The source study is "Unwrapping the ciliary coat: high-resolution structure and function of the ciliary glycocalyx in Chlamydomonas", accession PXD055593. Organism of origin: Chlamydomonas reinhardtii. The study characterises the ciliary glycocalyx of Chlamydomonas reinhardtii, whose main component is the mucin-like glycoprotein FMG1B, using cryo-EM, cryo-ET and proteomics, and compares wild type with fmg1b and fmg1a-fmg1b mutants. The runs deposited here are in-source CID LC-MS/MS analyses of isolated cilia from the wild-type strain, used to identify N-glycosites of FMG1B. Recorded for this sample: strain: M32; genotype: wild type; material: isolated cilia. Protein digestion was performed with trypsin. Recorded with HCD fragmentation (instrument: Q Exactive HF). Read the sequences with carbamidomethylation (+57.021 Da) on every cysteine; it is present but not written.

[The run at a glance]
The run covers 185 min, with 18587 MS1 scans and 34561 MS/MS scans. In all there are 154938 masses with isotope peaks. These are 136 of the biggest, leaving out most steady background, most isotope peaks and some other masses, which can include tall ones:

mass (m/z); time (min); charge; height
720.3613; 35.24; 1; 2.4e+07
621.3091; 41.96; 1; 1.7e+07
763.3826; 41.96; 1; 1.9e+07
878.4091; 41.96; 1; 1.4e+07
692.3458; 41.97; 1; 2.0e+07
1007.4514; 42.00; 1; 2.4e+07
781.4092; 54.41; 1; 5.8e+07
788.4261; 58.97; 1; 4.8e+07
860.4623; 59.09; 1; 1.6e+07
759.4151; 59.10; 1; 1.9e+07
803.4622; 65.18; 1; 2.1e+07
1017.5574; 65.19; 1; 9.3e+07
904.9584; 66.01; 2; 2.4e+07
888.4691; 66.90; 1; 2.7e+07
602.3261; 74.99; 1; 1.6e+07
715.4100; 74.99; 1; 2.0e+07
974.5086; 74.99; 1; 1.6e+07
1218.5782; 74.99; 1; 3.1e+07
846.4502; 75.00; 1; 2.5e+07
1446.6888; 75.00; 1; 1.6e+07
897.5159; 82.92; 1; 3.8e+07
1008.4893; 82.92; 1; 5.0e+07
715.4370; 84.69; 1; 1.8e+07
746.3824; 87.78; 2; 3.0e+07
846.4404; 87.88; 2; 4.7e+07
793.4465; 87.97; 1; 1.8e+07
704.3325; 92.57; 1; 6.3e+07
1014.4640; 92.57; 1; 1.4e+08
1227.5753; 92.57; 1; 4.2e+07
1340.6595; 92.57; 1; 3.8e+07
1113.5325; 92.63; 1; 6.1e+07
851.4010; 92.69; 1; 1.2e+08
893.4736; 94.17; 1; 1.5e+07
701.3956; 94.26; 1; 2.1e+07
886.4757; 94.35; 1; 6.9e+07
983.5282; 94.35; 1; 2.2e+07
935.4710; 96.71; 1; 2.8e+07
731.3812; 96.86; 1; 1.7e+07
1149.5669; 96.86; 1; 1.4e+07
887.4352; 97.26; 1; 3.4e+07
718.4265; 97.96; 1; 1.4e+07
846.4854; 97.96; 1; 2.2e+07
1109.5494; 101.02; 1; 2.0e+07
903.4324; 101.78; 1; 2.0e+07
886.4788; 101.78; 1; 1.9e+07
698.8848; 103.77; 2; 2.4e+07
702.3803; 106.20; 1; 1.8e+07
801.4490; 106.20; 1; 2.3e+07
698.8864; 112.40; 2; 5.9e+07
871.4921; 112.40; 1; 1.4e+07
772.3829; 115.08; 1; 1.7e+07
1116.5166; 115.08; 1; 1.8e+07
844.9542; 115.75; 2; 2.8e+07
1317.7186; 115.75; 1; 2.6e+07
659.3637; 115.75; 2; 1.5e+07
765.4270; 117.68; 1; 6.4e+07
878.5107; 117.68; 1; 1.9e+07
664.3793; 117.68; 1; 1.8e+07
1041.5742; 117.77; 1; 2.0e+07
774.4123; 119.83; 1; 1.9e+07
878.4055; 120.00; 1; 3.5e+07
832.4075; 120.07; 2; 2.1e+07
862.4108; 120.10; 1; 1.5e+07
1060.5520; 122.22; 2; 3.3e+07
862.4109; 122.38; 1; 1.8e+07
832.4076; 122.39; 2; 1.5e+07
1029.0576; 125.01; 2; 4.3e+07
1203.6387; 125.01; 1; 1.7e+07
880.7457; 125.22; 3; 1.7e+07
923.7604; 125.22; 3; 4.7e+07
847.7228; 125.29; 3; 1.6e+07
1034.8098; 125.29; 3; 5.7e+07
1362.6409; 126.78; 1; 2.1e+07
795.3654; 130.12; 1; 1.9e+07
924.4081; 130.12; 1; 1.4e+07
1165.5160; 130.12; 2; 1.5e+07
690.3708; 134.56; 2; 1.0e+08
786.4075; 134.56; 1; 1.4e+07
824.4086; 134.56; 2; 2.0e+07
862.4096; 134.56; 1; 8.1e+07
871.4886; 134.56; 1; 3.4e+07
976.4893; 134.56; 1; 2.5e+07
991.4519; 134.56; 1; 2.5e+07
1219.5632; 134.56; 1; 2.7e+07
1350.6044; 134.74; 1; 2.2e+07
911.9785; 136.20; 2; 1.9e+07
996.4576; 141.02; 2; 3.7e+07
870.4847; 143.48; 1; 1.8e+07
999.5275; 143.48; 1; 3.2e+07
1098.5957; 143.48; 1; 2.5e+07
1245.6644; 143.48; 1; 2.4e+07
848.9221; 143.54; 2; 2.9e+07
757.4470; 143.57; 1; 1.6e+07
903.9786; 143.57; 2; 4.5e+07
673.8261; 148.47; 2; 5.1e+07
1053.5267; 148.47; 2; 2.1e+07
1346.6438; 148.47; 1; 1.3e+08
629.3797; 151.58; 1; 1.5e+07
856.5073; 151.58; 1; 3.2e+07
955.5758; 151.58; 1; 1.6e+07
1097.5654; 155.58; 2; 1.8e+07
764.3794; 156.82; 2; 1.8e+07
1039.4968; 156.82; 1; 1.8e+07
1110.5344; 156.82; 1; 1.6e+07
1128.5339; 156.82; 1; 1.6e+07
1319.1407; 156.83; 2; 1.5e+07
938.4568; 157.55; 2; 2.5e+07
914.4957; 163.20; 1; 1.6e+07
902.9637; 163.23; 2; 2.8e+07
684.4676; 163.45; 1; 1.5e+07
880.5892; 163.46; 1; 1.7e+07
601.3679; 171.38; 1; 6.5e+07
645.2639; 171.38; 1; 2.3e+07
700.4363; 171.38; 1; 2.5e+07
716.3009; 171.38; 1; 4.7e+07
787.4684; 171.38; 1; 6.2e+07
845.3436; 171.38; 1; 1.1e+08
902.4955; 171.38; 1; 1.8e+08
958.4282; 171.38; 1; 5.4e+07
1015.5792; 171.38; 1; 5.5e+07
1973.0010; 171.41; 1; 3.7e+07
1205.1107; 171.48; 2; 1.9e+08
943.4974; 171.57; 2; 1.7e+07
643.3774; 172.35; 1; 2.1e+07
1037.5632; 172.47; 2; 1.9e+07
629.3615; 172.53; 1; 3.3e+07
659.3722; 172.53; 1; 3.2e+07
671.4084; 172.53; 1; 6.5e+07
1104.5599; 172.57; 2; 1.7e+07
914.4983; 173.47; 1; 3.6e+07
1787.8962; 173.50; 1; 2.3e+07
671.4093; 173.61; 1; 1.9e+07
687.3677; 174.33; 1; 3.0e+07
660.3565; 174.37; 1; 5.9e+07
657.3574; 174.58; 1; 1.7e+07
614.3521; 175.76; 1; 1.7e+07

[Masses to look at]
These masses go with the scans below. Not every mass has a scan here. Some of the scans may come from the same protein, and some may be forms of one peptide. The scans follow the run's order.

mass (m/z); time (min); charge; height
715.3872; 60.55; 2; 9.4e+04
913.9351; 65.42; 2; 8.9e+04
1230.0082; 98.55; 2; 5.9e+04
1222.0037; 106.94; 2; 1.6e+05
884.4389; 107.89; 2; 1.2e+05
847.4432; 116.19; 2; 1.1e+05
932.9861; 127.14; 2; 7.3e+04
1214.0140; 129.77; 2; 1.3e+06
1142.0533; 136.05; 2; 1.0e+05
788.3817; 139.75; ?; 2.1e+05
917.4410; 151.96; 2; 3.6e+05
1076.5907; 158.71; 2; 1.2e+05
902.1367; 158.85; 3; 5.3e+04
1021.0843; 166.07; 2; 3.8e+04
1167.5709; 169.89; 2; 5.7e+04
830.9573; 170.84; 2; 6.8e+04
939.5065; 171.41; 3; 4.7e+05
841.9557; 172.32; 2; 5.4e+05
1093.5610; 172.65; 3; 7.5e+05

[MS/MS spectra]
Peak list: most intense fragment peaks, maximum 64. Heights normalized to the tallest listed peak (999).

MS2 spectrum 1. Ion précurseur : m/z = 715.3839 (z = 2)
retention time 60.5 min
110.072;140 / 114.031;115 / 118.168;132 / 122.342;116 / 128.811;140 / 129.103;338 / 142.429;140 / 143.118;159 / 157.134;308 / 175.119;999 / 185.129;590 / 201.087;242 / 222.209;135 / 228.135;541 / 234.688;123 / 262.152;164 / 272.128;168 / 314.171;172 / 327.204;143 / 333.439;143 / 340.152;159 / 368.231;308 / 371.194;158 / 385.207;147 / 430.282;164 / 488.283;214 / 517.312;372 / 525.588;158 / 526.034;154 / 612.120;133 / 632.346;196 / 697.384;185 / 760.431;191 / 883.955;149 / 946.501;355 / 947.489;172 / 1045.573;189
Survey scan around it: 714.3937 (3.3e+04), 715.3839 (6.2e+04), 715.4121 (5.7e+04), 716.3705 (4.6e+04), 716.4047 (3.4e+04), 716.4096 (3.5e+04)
Ranked matches: {"LAEAVADKDAALSR": 0.99}
Protein: EF-hand domain-containing protein (CHLRE_09g399215v5, A0A2K3DEV8)
Assigned peaks: a2 = 157.134; y1 = 175.119; b2 = 185.129; internal AE = 201.087; y2 = 262.152; b3 = 314.171; internal AEAV = 371.194; b4 = 385.207; y5 = 517.312; y6 = 632.346; y7 = 760.431; y9 = 946.501; y10 = 1045.573

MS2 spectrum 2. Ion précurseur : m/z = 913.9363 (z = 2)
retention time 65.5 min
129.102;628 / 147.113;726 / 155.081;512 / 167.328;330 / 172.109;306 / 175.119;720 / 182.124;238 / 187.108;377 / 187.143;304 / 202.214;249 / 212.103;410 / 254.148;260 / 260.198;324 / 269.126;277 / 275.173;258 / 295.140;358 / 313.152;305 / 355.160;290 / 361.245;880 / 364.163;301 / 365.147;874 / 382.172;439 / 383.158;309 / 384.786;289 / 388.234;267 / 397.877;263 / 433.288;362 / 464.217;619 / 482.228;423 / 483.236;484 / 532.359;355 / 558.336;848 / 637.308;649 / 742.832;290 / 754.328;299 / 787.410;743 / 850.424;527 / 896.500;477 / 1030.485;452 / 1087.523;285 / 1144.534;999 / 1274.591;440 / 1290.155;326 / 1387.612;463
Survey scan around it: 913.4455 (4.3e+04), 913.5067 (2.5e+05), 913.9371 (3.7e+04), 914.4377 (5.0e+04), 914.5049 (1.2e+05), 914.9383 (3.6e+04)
Ranked matches: {"VSVGPGGEGGGGEGGDVAAAAR": 0.90}
Protein: Ion transport domain-containing protein (CHLRE_16g655950v5, A0A2K3CT75)
Assigned peaks: y1 = 175.119; b2 = 187.108; internal GPG = 212.103; internal VGP = 254.148; internal GPGG = 269.126; y4 = 388.234; y6 = 558.336; y18(2+) = 742.832; y9 = 787.410; y12 = 1030.485; y13 = 1087.523; y14 = 1144.534; y17 = 1387.612

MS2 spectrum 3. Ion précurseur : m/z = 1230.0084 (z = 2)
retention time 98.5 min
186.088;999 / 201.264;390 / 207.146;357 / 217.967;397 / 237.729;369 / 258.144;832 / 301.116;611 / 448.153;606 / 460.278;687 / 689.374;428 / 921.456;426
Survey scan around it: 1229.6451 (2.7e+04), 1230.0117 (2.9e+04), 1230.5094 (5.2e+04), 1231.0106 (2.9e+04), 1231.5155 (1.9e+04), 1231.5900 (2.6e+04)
Ranked matches: {"NADM[Oxidation]SEEM[Oxidation]QADAVDCATQALEK": 0.60}
Protein: Dynein 8 kDa light chain, flagellar outer arm (Q39580), if the peptide is right
Assigned peaks: b2 = 186.088; y2-H2O = 258.144; b3 = 301.116; b4 = 448.153; y4 = 460.278; y6 = 689.374

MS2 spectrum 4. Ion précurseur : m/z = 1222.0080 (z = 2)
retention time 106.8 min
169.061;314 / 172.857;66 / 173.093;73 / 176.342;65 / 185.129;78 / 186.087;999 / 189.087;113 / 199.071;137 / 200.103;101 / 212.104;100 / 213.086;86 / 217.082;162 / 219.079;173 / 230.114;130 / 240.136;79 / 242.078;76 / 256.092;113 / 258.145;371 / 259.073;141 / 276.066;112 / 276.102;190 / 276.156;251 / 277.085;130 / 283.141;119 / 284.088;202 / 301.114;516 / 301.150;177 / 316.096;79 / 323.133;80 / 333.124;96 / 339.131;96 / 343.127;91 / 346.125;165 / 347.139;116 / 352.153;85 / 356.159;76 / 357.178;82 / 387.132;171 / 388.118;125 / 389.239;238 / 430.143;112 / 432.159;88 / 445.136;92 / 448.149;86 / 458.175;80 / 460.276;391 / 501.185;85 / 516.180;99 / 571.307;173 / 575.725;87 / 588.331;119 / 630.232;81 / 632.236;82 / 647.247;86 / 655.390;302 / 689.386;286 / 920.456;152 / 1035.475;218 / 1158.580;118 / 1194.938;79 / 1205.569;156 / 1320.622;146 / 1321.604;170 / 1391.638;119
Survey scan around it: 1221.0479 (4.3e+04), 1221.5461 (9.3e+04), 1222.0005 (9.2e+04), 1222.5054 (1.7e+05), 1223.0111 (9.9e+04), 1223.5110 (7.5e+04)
Ranked matches: {"NADMSEEM[Oxidation]QADAVDCATQALEK": 0.85, "NADM[Oxidation]SEEMQADAVDCATQALEK": 0.10}
Protein: Dynein 8 kDa light chain, flagellar outer arm (Q39580)
Assigned peaks under the best match: b2-NH3 = 169.061; internal AT = 173.093; internal AL = 185.129; b2 = 186.087; internal SE-CO = 189.087; internal SE-H2O = 199.071; internal QA = 200.103; internal TQ-H2O = 212.104; internal SE = 217.082; internal MS = 219.079; internal TQ = 230.114; y2-H2O = 258.145; internal EM[Oxidation]-H2O = 259.073; internal DC = 276.066; internal M[Oxidation]Q = 276.102; y2 = 276.156; internal EM[Oxidation] = 277.085; internal ATQ-H2O = 283.141; b3-NH3 = 284.088; b3 = 301.114; internal ATQ = 301.150; internal CAT = 333.124; internal SEE = 346.125; internal M[Oxidation]QA = 347.139; internal ADAV = 357.178; y3 = 389.239; b4 = 432.159; internal DCAT = 448.149; y4 = 460.276; b5-H2O = 501.185; y5-NH3 = 571.307; y5 = 588.331; y6 = 689.386; y8 = 920.456; y9 = 1035.475; y11 = 1205.569; y12 = 1320.622; y13 = 1391.638

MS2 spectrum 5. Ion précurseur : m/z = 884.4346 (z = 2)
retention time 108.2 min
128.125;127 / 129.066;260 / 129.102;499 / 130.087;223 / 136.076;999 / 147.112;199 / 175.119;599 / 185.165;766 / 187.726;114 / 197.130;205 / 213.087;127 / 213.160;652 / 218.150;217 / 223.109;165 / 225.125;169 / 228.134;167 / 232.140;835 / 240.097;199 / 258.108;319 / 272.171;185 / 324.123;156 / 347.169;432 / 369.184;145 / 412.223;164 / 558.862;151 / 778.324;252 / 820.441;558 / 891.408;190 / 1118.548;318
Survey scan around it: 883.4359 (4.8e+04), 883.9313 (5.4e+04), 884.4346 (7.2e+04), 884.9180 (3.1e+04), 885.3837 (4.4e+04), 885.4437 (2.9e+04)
Ranked matches: {"VLYSADGGLLASASDDGR selected as M+1": 0.90}
Protein: Uncharacterized protein (CHLRE_06g305251v5, A0A2K3DR91)
Assigned peaks: imm Y = 136.076; y1 = 175.119; a2 = 185.165; b2 = 213.160; internal GGL = 228.134; y2 = 232.140; y3 = 347.169; y8 = 778.324; y9 = 891.408; y12 = 1118.548

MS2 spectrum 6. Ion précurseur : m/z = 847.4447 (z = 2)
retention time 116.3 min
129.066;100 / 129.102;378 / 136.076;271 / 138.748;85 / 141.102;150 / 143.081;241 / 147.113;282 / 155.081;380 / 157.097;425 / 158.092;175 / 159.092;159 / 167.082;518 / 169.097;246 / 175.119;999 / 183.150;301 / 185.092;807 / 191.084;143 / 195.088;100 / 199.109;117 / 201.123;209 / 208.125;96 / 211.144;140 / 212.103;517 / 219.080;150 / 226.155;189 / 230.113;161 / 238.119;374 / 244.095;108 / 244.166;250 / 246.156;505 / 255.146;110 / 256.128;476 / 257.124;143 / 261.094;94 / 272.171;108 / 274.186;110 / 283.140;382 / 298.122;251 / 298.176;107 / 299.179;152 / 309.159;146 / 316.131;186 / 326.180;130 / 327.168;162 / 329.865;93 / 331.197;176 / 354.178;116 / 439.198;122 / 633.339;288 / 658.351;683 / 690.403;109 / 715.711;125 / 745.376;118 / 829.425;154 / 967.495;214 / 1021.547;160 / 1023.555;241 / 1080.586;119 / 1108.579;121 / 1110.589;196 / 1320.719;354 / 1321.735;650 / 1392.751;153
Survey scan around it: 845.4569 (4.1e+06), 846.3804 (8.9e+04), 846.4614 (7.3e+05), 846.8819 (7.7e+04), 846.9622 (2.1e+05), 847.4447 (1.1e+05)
Ranked matches: {"PGTASLSLPPDPSLDAR": 0.99}
Protein: Uncharacterized protein (CHLRE_06g305251v5, A0A2K3DR91)
Assigned peaks: b2 = 155.081; y1-NH3 = 158.092; y1 = 175.119; internal GTA-H2O = 212.103; internal GTA = 230.113; b3-H2O = 238.119; y2 = 246.156; b3 = 256.128; internal SLP = 298.176; b4-H2O = 309.159; b4 = 327.168; y6 = 658.351; y9 = 967.495

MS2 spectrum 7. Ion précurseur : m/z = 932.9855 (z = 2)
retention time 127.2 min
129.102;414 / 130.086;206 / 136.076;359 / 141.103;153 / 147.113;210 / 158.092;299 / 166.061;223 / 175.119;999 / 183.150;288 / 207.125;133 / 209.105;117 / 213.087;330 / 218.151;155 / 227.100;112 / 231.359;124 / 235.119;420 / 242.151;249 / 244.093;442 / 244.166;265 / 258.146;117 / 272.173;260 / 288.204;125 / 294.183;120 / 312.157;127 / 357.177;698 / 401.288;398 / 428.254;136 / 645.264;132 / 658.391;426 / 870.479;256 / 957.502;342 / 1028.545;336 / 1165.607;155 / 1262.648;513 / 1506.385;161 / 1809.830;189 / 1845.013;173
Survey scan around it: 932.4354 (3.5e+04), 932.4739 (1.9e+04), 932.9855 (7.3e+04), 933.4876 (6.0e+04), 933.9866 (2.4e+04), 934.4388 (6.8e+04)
Ranked matches: {"LQDVFPHASPDAADLLR": 0.99}
Protein: Mitogen-activated protein kinase (CHLRE_13g607300v5, A0A2K3D1L5)
Assigned peaks: y1-NH3 = 158.092; y1 = 175.119; internal PH-CO = 207.125; internal HA = 209.105; internal PD = 213.087; internal PH = 235.119; b2 = 242.151; internal QD = 244.093; y2 = 288.204; b3 = 357.177; y3 = 401.288; y6 = 658.391; y8 = 870.479; y9 = 957.502; y10 = 1028.545; y11 = 1165.607; y12 = 1262.648

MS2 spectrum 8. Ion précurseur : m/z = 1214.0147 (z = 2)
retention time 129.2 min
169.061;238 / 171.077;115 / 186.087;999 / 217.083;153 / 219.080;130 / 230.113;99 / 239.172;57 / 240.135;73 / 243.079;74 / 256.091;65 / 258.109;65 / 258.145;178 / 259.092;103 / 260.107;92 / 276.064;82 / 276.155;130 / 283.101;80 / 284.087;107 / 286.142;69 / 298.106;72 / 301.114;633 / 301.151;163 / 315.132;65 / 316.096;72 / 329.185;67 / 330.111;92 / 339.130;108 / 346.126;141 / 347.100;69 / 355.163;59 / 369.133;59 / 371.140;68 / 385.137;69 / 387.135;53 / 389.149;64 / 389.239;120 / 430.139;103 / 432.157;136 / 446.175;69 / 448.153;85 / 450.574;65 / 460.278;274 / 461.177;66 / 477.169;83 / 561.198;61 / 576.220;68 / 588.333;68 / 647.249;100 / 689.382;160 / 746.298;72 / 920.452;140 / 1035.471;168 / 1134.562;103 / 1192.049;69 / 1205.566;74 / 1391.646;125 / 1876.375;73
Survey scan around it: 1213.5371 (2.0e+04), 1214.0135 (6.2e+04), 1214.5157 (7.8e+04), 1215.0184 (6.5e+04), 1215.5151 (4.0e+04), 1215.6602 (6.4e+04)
Against scan 4, this peptide measures about 15.99 Da lighter. Shared peaks include scan 4's y2, y3, y4, y5, y6, y8, y9 and y13.
Ranked matches: {"NADMSEEMQADAVDCATQALEK": 0.99}
Protein: Dynein 8 kDa light chain, flagellar outer arm (Q39580)
Assigned peaks: b2-NH3 = 169.061; b2 = 186.087; internal SE = 217.083; internal MS = 219.080; internal TQ = 230.113; internal ADA = 258.109; y2-H2O = 258.145; internal EE = 259.092; internal MQ = 260.107; internal DC = 276.064; y2 = 276.155; b3-H2O = 283.101; b3-NH3 = 284.087; internal DAV = 286.142; b3 = 301.114; internal ATQ = 301.151; internal QAD = 315.132; internal SEE = 346.126; internal DCA = 347.100; internal EMQ-H2O = 371.140; internal EMQ = 389.149; y3 = 389.239; b4 = 432.157; internal DCAT = 448.153; y4 = 460.278; y5 = 588.333; y6 = 689.382; y8 = 920.452; y9 = 1035.471; y13 = 1391.646

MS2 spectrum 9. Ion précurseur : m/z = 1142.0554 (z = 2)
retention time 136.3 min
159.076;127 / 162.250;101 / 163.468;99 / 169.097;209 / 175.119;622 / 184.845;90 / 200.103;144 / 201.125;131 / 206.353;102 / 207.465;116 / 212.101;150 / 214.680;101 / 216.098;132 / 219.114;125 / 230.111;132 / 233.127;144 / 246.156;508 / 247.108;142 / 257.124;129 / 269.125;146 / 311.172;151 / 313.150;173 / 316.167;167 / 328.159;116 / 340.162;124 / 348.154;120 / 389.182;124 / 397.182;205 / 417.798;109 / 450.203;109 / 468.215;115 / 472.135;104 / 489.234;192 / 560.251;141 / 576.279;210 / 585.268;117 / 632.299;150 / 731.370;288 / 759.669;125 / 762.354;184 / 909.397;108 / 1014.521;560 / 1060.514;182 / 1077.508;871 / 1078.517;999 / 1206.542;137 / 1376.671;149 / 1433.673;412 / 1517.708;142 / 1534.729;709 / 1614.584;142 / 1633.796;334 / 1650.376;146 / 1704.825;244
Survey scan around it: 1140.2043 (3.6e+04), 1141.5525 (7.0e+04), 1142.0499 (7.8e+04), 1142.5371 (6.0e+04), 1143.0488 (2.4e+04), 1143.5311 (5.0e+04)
Ranked matches: {"YGTGAGAAVTGGLEPAFWSGGEAR selected as M+1": 0.99}
Protein: EF-hand domain-containing protein (CHLRE_09g399215v5, A0A2K3DEV8)
Assigned peaks: internal GT = 159.076; internal PA = 169.097; y1 = 175.119; internal AGA = 200.103; internal VT = 201.125; internal GTG = 216.098; internal AF = 219.114; y2 = 246.156; internal GAGA = 257.124; internal PAF = 316.167; b5 = 450.203; y5 = 489.234; b7-H2O = 560.251; y6 = 576.279; y7 = 762.354; y10 = 1077.508; y10 isotope = 1078.517; y11 = 1206.542; y13 = 1376.671; y14 = 1433.673; y15-NH3 = 1517.708; y15 = 1534.729; y16 = 1633.796; y17 = 1704.825

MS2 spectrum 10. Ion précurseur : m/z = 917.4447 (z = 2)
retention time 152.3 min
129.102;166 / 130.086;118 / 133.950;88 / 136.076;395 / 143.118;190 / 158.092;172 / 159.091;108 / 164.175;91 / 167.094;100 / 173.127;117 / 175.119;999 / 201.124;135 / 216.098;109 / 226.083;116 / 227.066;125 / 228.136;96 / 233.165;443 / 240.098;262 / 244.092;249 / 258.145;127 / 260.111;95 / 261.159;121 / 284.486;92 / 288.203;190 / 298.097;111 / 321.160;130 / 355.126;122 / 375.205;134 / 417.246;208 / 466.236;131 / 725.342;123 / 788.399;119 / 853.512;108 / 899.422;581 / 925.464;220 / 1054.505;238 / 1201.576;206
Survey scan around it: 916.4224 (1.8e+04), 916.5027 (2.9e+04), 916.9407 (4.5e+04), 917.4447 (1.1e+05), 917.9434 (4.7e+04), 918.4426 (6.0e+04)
Ranked matches: unassigned

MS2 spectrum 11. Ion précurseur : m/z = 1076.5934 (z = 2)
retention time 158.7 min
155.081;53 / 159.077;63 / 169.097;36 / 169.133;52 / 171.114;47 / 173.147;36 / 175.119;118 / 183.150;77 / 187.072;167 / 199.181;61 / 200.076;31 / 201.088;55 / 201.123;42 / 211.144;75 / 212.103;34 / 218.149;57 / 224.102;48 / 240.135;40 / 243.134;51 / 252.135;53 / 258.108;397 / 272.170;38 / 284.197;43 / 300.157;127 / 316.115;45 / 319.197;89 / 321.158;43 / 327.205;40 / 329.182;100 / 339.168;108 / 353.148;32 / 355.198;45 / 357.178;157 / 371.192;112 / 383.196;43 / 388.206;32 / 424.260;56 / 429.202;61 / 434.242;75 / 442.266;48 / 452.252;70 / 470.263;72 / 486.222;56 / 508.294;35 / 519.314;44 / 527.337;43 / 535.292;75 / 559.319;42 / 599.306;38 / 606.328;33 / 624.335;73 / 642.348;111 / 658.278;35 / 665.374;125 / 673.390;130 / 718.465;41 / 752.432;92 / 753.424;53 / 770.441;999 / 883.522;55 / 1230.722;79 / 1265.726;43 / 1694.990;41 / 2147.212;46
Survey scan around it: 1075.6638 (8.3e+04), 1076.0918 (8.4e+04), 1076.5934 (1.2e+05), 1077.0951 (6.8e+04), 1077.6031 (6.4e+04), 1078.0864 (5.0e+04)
Ranked matches: {"GEAVILEGALDEALPPGSITAK selected as M+1": 0.90}
Protein: EF-hand domain-containing protein (CHLRE_09g399215v5, A0A2K3DEV8)
Assigned peaks: internal PG = 155.081; a2 = 159.077; internal AV = 171.114; internal LP-CO = 183.150; b2 = 187.072; internal EA = 201.088; y2-NH3 = 201.123; internal LP = 211.144; y2 = 218.149; internal LE = 243.134; internal PPG = 252.135; b3 = 258.108; internal AVI = 284.197; internal EAV = 300.157; internal DEA = 316.115; y3 = 319.197; a4 = 329.182; b4-H2O = 339.168; internal PGSI = 355.198; b4 = 357.178; internal LEGA = 371.192; internal ALDE = 429.202; a5 = 442.266; b5-H2O = 452.252; b5 = 470.263; y5 = 519.314; y7 = 673.390; y8-H2O = 752.432; y8-NH3 = 753.424; y8 = 770.441; y9 = 883.522

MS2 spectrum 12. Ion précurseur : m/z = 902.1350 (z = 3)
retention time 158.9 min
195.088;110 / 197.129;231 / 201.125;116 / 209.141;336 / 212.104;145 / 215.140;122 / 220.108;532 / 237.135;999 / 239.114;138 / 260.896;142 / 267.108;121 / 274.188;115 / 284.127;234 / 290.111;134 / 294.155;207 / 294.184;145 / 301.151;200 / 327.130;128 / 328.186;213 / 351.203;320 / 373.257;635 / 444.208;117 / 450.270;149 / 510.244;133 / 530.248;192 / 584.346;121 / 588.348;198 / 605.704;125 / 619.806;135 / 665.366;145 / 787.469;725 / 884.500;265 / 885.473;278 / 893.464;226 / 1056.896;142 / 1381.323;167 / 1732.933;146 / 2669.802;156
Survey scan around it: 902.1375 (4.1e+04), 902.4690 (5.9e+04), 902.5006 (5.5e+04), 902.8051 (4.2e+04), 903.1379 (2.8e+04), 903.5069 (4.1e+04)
Ranked matches: {"VHGSYYALAGGSVHEALVDLTGGVGFK": 0.90}
Protein: Calpain catalytic domain-containing protein (CHLRE_10g448850v5, A0A2K3DB06)
Assigned peaks: a2 = 209.141; b2 = 237.135; b3 = 294.155; y2 = 294.184; internal GGSV = 301.151; internal LVD = 328.186; y3 = 351.203; y4 = 450.270; b10(2+) = 510.244; y7 = 665.366; y9 = 893.464

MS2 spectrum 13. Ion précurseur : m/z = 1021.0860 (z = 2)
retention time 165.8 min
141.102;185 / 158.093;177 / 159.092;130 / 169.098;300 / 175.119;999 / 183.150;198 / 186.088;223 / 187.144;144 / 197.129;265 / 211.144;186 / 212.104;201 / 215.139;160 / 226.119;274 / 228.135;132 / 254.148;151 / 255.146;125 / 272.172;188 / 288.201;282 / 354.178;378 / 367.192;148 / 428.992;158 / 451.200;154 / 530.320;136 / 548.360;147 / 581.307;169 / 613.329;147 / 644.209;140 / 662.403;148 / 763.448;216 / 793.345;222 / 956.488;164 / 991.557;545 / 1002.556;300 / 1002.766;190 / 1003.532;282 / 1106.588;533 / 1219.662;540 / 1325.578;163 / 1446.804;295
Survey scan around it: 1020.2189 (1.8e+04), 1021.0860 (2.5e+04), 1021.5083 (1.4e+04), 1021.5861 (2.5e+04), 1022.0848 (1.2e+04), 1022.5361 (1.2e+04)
Ranked matches: {"KLPAGQNLLDVETFLGVAR": 0.90}
Protein: EF-hand domain-containing protein (CHLRE_09g399215v5, A0A2K3DEV8)
Assigned peaks: y1-NH3 = 158.093; y1 = 175.119; internal PAG = 226.119; internal GVA = 228.135; internal PAGQ = 354.178; internal PAGQNL = 581.307; y6 = 662.403; y7 = 763.448; y9 = 991.557; y10 = 1106.588; y11 = 1219.662; y13 = 1446.804

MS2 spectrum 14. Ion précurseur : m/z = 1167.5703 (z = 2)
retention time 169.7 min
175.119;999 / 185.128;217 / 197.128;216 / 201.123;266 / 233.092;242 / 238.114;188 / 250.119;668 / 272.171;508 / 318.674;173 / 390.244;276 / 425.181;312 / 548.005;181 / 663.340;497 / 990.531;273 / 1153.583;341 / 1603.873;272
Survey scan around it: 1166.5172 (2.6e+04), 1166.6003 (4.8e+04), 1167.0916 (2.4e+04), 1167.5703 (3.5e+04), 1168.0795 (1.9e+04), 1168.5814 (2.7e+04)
Ranked matches: {"NYFDQTDALIYVIDSADSKR": 0.90}
Protein: ADP-ribosylation factor-like protein 3 (ARL3, A8ISN6)
Assigned peaks: y1 = 175.119; internal AL = 185.128; a2 = 250.119; y3 = 390.244; b3 = 425.181; y6 = 663.340; y9 = 990.531; y10 = 1153.583

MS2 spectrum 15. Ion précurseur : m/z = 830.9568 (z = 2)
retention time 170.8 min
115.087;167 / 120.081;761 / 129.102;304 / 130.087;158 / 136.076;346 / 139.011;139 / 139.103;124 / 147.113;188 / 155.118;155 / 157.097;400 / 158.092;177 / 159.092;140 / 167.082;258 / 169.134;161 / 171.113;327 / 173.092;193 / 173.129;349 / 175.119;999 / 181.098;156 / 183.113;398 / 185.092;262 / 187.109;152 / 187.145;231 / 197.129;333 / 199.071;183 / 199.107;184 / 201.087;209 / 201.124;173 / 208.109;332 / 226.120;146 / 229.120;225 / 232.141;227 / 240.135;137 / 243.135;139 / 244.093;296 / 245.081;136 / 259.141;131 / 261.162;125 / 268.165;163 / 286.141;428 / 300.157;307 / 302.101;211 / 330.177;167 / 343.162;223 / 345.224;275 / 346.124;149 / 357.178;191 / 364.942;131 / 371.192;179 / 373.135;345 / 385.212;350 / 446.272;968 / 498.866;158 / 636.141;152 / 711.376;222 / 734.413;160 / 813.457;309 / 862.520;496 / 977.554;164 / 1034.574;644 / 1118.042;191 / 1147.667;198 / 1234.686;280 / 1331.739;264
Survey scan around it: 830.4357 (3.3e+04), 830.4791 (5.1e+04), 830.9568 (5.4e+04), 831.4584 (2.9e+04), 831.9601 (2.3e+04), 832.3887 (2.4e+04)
Ranked matches: {"LSEPSLGDLQYILGR": 0.99}
Protein: Cyclic nucleotide-binding domain-containing protein (CHLRE_12g540050v5, A0A2K3D6Y9)
Assigned peaks: imm Y = 136.076; y1-NH3 = 158.092; a2 = 173.129; y1 = 175.119; b2-H2O = 183.113; b2 = 201.124; y2 = 232.141; internal LGD = 286.141; y3 = 345.224; internal DLQ = 357.178; y7 = 862.520; y8 = 977.554; y9 = 1034.574; y10 = 1147.667; y11 = 1234.686; y12 = 1331.739

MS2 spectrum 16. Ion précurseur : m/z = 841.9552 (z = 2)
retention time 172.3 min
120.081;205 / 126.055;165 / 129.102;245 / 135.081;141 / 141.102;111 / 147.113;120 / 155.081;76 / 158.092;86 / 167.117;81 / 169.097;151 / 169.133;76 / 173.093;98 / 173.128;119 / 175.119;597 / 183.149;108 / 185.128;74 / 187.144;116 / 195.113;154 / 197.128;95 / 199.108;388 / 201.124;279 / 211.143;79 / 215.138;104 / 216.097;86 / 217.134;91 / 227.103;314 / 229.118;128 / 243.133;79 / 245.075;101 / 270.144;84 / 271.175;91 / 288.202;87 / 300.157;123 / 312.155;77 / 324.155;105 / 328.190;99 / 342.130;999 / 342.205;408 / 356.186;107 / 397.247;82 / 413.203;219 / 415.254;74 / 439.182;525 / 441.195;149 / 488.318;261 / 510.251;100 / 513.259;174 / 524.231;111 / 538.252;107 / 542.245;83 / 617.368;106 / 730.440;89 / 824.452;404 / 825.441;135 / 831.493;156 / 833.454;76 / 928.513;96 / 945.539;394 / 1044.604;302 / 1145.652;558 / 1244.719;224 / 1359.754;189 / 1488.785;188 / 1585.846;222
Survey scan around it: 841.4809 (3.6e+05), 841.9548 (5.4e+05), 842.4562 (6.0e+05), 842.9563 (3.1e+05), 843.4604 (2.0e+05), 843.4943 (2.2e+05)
Ranked matches: {"PPEDVTVNTIESLLR": 0.99}
Protein: Calpain catalytic domain-containing protein (CHLRE_10g448850v5, A0A2K3DB06)
Assigned peaks: y1-NH3 = 158.092; a2 = 167.117; internal VT-CO = 173.128; y1 = 175.119; internal TI-CO = 187.144; b2 = 195.113; internal TI-H2O = 197.128; internal PE-CO = 199.108; internal VT = 201.124; internal TI = 215.138; internal NT = 216.097; internal PE = 227.103; internal IE = 243.133; internal ED = 245.075; y2-NH3 = 271.175; y2 = 288.202; b3 = 324.155; internal PED = 342.130; b4 = 439.182; internal PEDV = 441.195; y4 = 488.318; b5 = 538.252; internal PEDVT = 542.245; y5 = 617.368; y6 = 730.440; y7 = 831.493; y8-NH3 = 928.513; y8 = 945.539; y9 = 1044.604; y10 = 1145.652; y11 = 1244.719; y12 = 1359.754; y13 = 1488.785; y14 = 1585.846

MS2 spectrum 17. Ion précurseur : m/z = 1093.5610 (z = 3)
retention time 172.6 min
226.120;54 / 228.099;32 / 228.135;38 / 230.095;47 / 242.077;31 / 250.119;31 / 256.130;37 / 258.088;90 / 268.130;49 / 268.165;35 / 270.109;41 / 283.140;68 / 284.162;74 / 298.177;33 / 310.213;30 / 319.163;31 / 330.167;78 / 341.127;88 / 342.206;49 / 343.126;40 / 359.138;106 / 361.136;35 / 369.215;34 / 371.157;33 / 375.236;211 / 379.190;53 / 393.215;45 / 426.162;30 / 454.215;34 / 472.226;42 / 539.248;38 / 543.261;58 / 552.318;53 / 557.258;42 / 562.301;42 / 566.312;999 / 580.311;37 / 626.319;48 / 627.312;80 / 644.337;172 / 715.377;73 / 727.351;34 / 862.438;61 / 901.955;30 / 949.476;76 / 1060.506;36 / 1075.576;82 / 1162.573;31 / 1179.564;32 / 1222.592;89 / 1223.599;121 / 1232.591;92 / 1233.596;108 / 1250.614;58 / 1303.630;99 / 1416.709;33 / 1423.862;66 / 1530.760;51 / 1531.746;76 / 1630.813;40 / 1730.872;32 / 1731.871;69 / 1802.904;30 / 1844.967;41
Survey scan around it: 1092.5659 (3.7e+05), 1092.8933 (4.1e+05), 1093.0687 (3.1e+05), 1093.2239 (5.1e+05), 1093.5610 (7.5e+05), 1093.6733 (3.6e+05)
Ranked matches: unknown

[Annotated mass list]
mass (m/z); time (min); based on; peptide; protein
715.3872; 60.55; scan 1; LAEAVADKDAALSR; EF-hand domain-containing protein (A0A2K3DEV8)
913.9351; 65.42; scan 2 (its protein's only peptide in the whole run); VSVGPGGEGGGGEGGDVAAAAR; Ion transport domain-containing protein (A0A2K3CT75) (rests on one peptide)
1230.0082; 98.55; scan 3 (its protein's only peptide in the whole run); NADM[Oxidation]SEEM[Oxidation]QADAVDCATQALEK (uncertain); Dynein 8 kDa light chain, flagellar outer arm (Q39580), if the peptide is right (rests on one peptide)
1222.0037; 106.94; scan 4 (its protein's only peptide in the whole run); NADMSEEM[Oxidation]QADAVDCATQALEK (site uncertain); Dynein 8 kDa light chain, flagellar outer arm (Q39580) (rests on one peptide)
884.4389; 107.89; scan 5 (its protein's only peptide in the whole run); VLYSADGGLLASASDDGR selected as M+1; Uncharacterized protein (A0A2K3DR91) (rests on one peptide)
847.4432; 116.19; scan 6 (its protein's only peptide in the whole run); PGTASLSLPPDPSLDAR; Uncharacterized protein (A0A2K3DR91) (rests on one peptide)
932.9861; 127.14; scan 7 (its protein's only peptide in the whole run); LQDVFPHASPDAADLLR; Mitogen-activated protein kinase (A0A2K3D1L5) (rests on one peptide)
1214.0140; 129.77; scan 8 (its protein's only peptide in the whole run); NADMSEEMQADAVDCATQALEK; Dynein 8 kDa light chain, flagellar outer arm (Q39580) (rests on one peptide)
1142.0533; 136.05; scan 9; YGTGAGAAVTGGLEPAFWSGGEAR selected as M+1; EF-hand domain-containing protein (A0A2K3DEV8)
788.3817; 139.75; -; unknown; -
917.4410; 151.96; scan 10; unknown; -
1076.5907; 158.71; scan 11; GEAVILEGALDEALPPGSITAK selected as M+1; EF-hand domain-containing protein (A0A2K3DEV8)
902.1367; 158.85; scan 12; VHGSYYALAGGSVHEALVDLTGGVGFK; Calpain catalytic domain-containing protein (A0A2K3DB06)
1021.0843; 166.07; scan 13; KLPAGQNLLDVETFLGVAR; EF-hand domain-containing protein (A0A2K3DEV8)
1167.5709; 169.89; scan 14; NYFDQTDALIYVIDSADSKR; ARL3
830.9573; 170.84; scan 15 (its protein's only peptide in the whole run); LSEPSLGDLQYILGR; Cyclic nucleotide-binding domain-containing protein (A0A2K3D6Y9) (rests on one peptide)
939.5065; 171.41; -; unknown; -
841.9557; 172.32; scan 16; PPEDVTVNTIESLLR; Calpain catalytic domain-containing protein (A0A2K3DB06)
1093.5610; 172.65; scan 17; unknown; -

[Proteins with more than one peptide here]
- Scans 1, 9, 11 and 13: 4 peptides of EF-hand domain-containing protein (CHLRE_09g399215v5, A0A2K3DEV8). These scans cover residues 290-335, 469-482 and 866-884 of its 1356 residues.
- Scans 5 and 6: 2 peptides of Uncharacterized protein (CHLRE_06g305251v5, A0A2K3DR91). These scans cover residues 27-43 and 1301-1318 of its 1808 residues.
- Scans 12 and 16: 2 peptides of Calpain catalytic domain-containing protein (CHLRE_10g448850v5, A0A2K3DB06). These scans cover residues 46-60 and 222-248 of its 891 residues.